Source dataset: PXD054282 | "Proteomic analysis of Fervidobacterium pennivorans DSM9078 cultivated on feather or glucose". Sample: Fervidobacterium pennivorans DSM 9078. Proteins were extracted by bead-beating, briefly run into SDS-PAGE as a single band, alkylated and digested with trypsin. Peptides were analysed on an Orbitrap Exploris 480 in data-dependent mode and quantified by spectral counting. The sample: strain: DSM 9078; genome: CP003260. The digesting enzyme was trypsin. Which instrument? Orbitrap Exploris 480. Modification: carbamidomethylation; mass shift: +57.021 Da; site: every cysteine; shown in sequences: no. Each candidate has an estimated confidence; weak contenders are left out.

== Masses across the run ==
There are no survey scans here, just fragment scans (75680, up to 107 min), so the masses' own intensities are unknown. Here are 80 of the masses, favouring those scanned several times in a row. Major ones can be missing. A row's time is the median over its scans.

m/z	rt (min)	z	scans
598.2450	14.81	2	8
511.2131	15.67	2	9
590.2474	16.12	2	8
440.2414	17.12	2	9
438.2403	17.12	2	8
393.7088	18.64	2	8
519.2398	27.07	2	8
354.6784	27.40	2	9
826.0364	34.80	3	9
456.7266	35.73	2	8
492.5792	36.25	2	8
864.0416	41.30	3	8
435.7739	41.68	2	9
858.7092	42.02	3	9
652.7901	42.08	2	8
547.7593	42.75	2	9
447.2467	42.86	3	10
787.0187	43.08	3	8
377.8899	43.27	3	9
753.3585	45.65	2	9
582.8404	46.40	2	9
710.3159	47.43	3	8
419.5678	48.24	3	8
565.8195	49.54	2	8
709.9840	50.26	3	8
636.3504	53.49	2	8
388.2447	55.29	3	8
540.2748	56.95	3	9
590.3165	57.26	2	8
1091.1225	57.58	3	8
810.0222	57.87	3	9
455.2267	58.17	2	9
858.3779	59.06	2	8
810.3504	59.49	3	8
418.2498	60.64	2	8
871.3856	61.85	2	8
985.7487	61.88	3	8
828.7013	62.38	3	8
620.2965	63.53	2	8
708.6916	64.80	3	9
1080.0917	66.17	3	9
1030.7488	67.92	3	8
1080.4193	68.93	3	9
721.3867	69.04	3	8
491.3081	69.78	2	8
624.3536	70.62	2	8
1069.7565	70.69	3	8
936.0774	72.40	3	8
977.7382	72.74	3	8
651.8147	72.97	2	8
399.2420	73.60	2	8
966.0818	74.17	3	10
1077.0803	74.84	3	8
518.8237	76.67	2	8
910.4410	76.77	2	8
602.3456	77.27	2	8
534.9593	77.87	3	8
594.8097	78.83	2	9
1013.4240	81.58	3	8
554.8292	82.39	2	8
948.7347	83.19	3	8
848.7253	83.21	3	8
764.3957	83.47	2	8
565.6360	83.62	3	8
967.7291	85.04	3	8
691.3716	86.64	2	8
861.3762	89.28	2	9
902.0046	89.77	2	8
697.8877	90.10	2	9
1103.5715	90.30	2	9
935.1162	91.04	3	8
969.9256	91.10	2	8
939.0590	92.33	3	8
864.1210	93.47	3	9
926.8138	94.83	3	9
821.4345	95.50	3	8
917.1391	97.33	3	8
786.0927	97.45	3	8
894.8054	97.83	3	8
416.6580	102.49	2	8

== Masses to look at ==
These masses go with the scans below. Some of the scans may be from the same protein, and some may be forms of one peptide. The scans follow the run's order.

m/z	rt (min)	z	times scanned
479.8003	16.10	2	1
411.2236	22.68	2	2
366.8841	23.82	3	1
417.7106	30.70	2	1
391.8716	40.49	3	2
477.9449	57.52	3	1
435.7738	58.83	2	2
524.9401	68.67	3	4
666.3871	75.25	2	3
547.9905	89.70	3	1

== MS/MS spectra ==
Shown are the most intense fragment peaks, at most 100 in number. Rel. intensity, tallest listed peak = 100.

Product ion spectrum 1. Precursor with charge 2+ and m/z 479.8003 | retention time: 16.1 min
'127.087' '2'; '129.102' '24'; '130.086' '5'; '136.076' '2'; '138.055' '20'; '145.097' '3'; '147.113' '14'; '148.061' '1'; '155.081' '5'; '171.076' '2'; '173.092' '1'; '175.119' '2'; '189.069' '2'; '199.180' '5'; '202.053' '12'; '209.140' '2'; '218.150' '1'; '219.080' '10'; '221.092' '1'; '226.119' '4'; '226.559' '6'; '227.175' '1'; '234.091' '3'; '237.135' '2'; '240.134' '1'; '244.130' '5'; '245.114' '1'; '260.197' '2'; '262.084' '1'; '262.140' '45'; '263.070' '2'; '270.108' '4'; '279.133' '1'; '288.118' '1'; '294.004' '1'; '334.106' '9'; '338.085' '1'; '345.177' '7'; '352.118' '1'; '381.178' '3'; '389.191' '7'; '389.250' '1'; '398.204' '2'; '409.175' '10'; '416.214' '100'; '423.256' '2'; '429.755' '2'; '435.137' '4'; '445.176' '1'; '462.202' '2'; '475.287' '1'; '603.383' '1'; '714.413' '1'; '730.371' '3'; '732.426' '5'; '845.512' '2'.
Hits:
1. IIEKSQLK (prob. 0.90)
Fragment assignments: 147.113 y1, 260.197 y2, 475.287 y4, 603.383 y5, 732.426 y6, 845.512 y7, 423.256 y7++, 227.175 b2, 129.102 y1-H2O, 130.086 y1-NH3, 714.413 y6-H2O, 199.180 a2

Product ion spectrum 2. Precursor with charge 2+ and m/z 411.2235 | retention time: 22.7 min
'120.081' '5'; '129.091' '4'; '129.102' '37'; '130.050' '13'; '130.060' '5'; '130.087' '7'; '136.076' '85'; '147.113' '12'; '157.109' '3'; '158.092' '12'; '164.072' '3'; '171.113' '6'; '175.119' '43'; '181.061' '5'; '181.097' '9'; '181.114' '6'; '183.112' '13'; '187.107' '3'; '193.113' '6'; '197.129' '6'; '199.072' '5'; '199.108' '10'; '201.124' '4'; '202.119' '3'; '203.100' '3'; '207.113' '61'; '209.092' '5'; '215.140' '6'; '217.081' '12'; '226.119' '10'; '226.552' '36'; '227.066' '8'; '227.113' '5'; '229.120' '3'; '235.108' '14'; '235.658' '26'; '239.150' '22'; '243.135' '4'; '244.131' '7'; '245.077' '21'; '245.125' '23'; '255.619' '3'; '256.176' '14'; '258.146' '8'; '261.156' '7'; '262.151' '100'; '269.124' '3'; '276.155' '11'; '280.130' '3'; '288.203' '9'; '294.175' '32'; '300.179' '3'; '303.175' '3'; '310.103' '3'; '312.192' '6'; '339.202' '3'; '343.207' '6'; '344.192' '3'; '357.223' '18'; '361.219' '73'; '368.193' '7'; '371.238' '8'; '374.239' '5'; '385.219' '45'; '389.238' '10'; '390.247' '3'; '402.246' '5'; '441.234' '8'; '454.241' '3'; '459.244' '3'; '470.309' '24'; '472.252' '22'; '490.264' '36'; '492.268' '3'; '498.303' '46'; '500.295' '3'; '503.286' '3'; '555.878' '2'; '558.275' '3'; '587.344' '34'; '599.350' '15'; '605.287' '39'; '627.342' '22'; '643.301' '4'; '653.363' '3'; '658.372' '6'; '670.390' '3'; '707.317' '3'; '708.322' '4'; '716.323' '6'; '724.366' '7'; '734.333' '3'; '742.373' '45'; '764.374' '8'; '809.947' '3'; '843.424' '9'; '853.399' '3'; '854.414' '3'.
Hits:
1. YAPTIEK (prob. 0.60)
2. something else (prob. 0.40)
Fragment assignments: 147.113 y1, 276.155 y2, 389.238 y3, 587.344 y5, 294.175 y5++, 658.372 y6, 235.108 b2, 129.102 y1-H2O, 130.087 y1-NH3, 258.146 y2-H2O, 207.113 a2, 312.192 internal-PTI, 441.234 internal-PTIE, 136.076 imm(Y)

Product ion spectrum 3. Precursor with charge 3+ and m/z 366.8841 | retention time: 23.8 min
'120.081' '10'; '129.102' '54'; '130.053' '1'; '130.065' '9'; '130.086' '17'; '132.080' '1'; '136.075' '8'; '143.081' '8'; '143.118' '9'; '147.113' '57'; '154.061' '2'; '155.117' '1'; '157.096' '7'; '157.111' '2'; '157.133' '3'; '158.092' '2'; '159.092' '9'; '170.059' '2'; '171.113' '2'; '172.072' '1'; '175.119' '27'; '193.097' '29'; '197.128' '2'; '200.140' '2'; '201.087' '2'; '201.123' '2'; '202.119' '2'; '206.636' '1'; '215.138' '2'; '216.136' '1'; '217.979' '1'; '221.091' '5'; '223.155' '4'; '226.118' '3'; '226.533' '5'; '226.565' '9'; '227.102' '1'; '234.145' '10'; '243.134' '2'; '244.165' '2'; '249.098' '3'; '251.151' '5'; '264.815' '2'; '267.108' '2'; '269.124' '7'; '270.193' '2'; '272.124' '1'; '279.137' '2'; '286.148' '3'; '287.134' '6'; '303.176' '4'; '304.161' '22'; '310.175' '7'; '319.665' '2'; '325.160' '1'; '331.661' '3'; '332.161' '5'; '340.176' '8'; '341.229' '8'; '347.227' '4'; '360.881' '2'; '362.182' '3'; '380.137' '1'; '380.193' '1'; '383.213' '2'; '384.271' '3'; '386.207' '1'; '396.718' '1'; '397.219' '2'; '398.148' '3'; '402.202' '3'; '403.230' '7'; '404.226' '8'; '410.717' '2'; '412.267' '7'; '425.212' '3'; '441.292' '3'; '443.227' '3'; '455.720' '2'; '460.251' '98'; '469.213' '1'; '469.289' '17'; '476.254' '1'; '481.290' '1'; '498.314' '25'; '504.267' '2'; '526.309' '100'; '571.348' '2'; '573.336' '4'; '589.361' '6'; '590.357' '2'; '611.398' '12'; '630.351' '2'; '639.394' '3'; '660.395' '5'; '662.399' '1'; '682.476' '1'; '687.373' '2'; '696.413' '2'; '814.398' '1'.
Hits:
1. RIAAGGIGVER (prob. 0.99)
Fragment assignments: 175.119 y1, 304.161 y2, 403.230 y3, 202.119 y3++, 460.251 y4, 573.336 y5, 630.351 y6, 687.373 y7, 270.193 b2, 341.229 b3, 412.267 b4, 206.636 b4++, 469.289 b5, 526.309 b6, 639.394 b7, 696.413 b8, 158.092 y1-NH3, 286.148 y2-H2O, 287.134 y2-NH3, 386.207 y3-NH3, 443.227 y4-NH3, 384.271 a4, 441.292 a5, 498.314 a6, 611.398 a7, 360.881 precursor-H2O+++, 129.102 internal-GV-CO, 143.081 internal-AA, 143.118 internal-GI-CO, 157.096 internal-GV, 171.113 internal-GI

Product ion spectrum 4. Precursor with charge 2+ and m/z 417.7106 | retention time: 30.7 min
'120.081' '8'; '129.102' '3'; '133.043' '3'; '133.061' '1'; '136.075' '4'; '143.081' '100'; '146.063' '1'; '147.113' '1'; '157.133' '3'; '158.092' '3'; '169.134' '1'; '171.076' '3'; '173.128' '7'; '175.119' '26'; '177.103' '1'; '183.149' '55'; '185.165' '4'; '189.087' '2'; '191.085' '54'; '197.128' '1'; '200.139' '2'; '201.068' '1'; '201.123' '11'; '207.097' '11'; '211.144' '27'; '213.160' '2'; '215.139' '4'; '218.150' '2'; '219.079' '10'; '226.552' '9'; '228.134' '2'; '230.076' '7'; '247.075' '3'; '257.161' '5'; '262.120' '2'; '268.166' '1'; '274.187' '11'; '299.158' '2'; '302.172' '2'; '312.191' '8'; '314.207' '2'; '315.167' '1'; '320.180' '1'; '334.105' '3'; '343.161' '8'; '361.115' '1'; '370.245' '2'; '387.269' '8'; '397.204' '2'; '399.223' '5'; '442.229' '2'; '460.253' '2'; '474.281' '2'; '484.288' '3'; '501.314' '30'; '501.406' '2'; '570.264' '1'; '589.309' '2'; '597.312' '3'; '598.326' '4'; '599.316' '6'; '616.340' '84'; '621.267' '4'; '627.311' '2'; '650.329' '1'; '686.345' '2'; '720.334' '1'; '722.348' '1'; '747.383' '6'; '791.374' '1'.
Hits:
1. SMDNLVR (prob. 0.99)
Fragment assignments: 175.119 y1, 274.187 y2, 387.269 y3, 501.314 y4, 616.340 y5, 747.383 y6, 219.079 b2, 334.105 b3, 158.092 y1-NH3, 257.161 y2-NH3, 370.245 y3-NH3, 484.288 y4-NH3, 598.326 y5-H2O, 599.316 y5-NH3, 201.068 b2-H2O, 191.085 a2, 185.165 internal-LV-CO, 200.139 internal-NL-CO, 213.160 internal-LV, 228.134 internal-NL, 230.076 internal-DN, 247.075 internal-MD, 343.161 internal-DNL, 361.115 internal-MDN, 442.229 internal-DNLV

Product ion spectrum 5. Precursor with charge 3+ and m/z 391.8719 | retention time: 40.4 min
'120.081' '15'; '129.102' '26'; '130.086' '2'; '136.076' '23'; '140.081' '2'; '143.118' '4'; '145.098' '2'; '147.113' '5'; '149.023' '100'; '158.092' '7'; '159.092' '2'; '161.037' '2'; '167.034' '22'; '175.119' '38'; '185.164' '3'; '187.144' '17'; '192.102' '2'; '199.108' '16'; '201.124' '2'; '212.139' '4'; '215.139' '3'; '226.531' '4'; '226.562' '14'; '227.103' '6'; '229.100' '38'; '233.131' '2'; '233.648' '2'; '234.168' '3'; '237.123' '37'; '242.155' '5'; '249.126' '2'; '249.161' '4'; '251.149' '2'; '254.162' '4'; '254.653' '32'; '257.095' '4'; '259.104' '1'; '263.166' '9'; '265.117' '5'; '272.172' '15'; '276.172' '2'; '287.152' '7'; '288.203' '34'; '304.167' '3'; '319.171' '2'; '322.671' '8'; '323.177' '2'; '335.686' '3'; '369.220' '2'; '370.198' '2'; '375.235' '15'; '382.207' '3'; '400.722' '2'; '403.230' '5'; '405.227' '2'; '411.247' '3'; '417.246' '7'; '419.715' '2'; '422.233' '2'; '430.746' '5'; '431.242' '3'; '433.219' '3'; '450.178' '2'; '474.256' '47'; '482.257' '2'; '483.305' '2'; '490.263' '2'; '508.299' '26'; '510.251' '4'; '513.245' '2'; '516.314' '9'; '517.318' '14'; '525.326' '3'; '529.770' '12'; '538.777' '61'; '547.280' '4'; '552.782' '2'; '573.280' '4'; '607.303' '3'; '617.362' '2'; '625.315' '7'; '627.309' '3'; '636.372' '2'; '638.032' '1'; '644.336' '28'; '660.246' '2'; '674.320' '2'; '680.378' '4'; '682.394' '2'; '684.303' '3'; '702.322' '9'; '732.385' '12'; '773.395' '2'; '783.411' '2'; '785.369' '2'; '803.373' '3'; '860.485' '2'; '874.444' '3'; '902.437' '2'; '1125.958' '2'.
Hits:
1. PEFRPGDTVR (prob. 0.99)
Fragment assignments: 175.119 y1, 375.235 y3, 490.263 y4, 547.280 y5, 644.336 y6, 322.671 y6++, 400.722 y7++, 474.256 y8++, 538.777 y9++, 227.103 b2, 158.092 y1-NH3, 237.123 y4-NH3++, 627.309 y6-NH3, 783.411 y7-NH3, 529.770 y9-H2O++, 513.245 b4-NH3, 199.108 a2, 433.219 internal-EFR, 120.081 imm(F)

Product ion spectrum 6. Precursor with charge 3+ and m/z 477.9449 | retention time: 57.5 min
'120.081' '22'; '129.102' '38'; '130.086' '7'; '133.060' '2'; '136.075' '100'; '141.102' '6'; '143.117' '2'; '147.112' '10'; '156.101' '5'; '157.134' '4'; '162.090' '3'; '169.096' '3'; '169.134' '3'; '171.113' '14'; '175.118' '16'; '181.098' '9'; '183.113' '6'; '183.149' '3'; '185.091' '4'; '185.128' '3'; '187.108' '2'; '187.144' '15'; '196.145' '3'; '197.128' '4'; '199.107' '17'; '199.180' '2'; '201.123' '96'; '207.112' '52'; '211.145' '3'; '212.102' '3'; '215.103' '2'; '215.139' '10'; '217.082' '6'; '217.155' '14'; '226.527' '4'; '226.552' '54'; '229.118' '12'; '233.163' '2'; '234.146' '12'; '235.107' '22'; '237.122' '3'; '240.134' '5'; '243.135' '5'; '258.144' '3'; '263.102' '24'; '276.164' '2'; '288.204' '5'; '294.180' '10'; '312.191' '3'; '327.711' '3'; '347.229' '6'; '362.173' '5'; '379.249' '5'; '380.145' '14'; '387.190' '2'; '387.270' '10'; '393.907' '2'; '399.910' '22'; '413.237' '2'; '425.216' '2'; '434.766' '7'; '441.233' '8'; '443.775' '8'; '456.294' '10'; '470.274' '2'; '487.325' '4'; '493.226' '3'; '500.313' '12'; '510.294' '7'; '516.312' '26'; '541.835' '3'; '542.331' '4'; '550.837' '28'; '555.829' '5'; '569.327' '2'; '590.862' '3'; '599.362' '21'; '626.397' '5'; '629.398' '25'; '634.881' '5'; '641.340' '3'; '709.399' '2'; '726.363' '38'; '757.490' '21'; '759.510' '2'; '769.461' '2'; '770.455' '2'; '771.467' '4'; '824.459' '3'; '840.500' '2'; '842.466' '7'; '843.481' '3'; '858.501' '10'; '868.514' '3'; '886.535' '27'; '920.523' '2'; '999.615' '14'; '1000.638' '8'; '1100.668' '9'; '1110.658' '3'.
Hits:
1. YAPTIEKIEVLR (prob. 0.99)
Fragment assignments: 175.118 y1, 288.204 y2, 387.270 y3, 516.312 y4, 629.398 y5, 757.490 y6, 379.249 y6++, 886.535 y7, 443.775 y7++, 999.615 y8, 500.313 y8++, 1100.668 y9, 550.837 y9++, 599.362 y10++, 399.910 y10+++, 634.881 y11++, 235.107 b2, 868.514 y7-H2O, 434.766 y7-H2O++, 541.835 y9-H2O++, 207.112 a2, 294.180 internal-PTI-H2O, 312.191 internal-PTI, 441.233 internal-PTIE, 569.327 internal-PTIEK, 136.075 imm(Y)

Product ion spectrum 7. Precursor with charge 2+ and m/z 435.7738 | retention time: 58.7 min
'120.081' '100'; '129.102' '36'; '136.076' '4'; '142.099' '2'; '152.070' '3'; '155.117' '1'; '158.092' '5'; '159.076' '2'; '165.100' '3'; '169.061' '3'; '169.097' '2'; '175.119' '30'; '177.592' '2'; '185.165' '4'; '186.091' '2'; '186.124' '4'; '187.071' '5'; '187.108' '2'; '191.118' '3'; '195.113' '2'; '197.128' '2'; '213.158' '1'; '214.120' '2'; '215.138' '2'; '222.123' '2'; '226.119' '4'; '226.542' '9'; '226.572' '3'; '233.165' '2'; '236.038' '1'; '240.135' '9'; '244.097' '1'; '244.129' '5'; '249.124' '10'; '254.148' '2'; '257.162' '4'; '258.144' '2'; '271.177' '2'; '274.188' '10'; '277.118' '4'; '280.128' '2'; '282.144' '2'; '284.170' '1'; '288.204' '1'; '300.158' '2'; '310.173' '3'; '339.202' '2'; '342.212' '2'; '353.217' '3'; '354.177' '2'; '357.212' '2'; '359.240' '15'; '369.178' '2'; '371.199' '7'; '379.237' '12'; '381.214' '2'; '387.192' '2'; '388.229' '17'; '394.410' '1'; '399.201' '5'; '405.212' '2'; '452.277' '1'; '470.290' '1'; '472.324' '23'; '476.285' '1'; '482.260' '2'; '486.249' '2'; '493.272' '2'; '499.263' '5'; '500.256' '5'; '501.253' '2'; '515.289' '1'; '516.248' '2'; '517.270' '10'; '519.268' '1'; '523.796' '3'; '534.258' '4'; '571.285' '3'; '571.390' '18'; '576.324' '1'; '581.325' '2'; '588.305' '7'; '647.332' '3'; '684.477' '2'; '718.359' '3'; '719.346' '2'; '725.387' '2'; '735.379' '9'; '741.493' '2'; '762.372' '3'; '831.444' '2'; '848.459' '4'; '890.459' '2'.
Hits:
1. EGIVIAIR (prob. 0.99)
Fragment assignments: 175.119 y1, 288.204 y2, 359.240 y3, 472.324 y4, 571.390 y5, 684.477 y6, 741.493 y7, 187.071 b2, 300.158 b3, 158.092 y1-NH3, 271.177 y2-NH3, 342.212 y3-NH3, 169.061 b2-H2O, 282.144 b3-H2O, 381.214 b4-H2O, 159.076 a2

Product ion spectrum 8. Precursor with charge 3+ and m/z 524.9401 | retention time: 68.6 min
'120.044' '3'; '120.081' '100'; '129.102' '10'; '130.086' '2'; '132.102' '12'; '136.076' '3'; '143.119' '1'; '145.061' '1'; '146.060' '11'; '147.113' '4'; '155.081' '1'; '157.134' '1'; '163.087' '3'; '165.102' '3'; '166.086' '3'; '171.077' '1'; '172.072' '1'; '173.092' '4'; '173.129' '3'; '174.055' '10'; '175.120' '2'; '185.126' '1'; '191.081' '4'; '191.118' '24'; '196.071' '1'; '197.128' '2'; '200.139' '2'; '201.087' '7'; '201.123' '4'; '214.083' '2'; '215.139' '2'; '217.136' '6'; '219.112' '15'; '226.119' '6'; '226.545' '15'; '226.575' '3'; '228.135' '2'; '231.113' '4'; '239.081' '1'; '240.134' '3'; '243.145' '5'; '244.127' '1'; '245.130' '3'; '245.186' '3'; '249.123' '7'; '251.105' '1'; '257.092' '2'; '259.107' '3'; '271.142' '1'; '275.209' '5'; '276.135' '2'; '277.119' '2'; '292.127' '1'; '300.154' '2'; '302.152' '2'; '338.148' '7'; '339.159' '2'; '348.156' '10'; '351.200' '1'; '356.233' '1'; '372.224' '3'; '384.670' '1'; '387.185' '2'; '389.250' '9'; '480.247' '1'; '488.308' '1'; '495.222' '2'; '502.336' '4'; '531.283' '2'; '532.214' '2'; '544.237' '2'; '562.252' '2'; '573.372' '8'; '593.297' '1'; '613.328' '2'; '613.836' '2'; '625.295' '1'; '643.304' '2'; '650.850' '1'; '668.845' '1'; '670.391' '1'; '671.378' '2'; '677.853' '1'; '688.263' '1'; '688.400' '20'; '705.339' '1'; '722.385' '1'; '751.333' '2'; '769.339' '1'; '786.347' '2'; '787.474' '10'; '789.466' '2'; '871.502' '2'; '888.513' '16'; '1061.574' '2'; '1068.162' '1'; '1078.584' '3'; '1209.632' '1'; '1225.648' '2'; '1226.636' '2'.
Hits: no confident match

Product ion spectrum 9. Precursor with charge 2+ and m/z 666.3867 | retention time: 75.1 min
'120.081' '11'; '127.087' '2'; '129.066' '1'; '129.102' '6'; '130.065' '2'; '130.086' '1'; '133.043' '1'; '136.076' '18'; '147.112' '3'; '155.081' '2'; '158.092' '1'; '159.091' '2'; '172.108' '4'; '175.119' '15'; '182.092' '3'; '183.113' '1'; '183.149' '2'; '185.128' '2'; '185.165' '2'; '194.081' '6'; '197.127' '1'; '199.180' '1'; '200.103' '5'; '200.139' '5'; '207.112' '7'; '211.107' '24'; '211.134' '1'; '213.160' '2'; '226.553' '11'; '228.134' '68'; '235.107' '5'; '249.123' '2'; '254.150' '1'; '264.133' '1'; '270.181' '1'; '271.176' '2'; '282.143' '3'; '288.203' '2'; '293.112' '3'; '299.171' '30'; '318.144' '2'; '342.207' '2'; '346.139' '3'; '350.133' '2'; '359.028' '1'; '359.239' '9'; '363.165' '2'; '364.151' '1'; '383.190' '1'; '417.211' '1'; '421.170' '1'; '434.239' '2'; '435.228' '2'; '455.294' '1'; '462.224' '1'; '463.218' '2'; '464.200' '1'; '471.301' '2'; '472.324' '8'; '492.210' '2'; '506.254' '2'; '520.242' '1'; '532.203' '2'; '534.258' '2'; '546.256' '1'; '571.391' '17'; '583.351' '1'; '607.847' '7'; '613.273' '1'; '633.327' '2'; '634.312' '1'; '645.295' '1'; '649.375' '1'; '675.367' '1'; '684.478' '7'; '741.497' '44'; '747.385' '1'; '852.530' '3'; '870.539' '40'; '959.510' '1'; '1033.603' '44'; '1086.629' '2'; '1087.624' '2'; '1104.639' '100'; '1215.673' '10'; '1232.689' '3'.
Compared with scan 7, this peptide measures about 461.23 Da heavier. Recurring here: that scan's y1, y2, y3, y4, y5, y6 and y7.
Hits:
1. VQAYEGIVIAIR (prob. 0.99)
Fragment assignments: 175.119 y1, 288.203 y2, 359.239 y3, 472.324 y4, 571.391 y5, 684.478 y6, 741.497 y7, 870.539 y8, 1033.603 y9, 1104.639 y10, 1232.689 y11, 228.134 b2, 299.171 b3, 158.092 y1-NH3, 455.294 y4-NH3, 852.530 y8-H2O, 1086.629 y10-H2O, 1215.673 y11-NH3, 607.847 y11-H2O++, 211.107 b2-NH3, 282.143 b3-NH3, 200.139 a2, 271.176 a3, 172.108 internal-QA-CO, 185.128 internal-IA, 185.165 internal-IV-CO, 200.103 internal-QA, 207.112 internal-AY-CO, 213.160 internal-IV, 235.107 internal-AY, 270.181 internal-GIV, 293.112 internal-YE, 346.139 internal-AYE-H2O, 350.133 internal-YEG, 363.165 internal-QAY, 364.151 internal-AYE, 421.170 internal-AYEG, 463.218 internal-YEGI, 492.210 internal-QAYE, 136.076 imm(Y), 1087.624 y10-H2O isotope

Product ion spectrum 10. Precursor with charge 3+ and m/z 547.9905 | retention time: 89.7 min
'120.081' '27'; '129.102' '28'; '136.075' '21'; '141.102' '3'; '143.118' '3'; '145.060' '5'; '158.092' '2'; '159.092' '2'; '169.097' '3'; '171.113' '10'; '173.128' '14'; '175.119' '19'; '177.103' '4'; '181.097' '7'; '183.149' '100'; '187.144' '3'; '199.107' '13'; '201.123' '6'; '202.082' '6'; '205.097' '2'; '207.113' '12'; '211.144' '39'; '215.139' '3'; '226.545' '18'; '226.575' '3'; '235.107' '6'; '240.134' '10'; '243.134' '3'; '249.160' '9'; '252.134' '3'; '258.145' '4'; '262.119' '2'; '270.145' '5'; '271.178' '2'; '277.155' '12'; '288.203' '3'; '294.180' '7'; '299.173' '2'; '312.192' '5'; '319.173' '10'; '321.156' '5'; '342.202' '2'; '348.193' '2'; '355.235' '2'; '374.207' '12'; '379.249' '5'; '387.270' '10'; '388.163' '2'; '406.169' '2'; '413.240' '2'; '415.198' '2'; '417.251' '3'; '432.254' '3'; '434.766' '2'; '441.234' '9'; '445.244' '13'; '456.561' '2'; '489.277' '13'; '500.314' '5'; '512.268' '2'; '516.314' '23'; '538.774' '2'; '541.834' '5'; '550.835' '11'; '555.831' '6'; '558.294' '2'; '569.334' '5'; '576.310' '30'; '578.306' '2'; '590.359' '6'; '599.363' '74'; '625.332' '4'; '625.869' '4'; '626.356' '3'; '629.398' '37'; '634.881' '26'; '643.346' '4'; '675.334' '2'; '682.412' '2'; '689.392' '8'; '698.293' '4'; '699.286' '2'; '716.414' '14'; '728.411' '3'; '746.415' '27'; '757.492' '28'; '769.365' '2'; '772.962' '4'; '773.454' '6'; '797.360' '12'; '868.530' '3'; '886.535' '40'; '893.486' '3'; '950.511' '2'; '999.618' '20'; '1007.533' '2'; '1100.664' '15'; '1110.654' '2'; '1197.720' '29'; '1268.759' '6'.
Against scan 6, the neutral mass is about 210.14 Da heavier. Shared peaks include scan 6's y6++, y7, y8, y8++, y9, y9++, y10++ and y11++. Shifted by that mass: scan 6's b2 to 445.244 (b4 here).
Hits:
1. PLYAPTIEKIEVLR (prob. 0.99)
Fragment assignments: 175.119 y1, 288.203 y2, 387.270 y3, 516.314 y4, 629.398 y5, 757.492 y6, 379.249 y6++, 886.535 y7, 999.618 y8, 500.314 y8++, 1100.664 y9, 550.835 y9++, 1197.720 y10, 599.363 y10++, 1268.759 y11, 634.881 y11++, 716.414 y12++, 772.962 y13++, 211.144 b2, 374.207 b3, 445.244 b4, 643.346 b6, 158.092 y1-NH3, 271.178 y2-NH3, 868.530 y7-H2O, 434.766 y7-H2O++, 541.834 y9-H2O++, 590.359 y10-H2O++, 625.332 b6-H2O, 183.149 a2, 417.251 a4, 141.102 internal-AP-CO, 169.097 internal-AP, 171.113 internal-PT-CO, 181.097 internal-PT-H2O, 187.144 internal-TI-CO, 199.107 internal-PT, 207.113 internal-YA-CO, 215.139 internal-TI, 235.107 internal-YA, 240.134 internal-EK-H2O, 243.134 internal-IE, 249.160 internal-LY-CO, 252.134 internal-APT-H2O, 258.145 internal-EK, 270.145 internal-APT, 277.155 internal-LY, 294.180 internal-PTI-H2O, 312.192 internal-PTI, 342.202 internal-IEV, 348.193 internal-LYA, 441.234 internal-PTIE, 682.412 internal-PTIEKI, 136.075 imm(Y)

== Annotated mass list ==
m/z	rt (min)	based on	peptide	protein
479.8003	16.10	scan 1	IIEKSQLK	rplS
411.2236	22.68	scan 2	YAPTIEK (uncertain)	rplS, if the peptide is right
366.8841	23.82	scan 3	RIAAGGIGVER	rplS
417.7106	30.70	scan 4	SMDNLVR	rplS
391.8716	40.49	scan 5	PEFRPGDTVR	rplS
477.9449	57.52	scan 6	YAPTIEKIEVLR	rplS
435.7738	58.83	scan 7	EGIVIAIR	rplS
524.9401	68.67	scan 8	unknown	-
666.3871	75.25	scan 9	VQAYEGIVIAIR	rplS
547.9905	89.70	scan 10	PLYAPTIEKIEVLR	rplS

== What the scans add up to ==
- Scans 1, 3, 4, 5, 6, 7, 9 and 10: 8 peptides of Large ribosomal subunit protein bL19 (rplS, H9UBZ5). These scans cover residues 2-16, 19-28, 41-52, 64-74 and 77-90 of its 115 residues. Scan 2 may belong here too.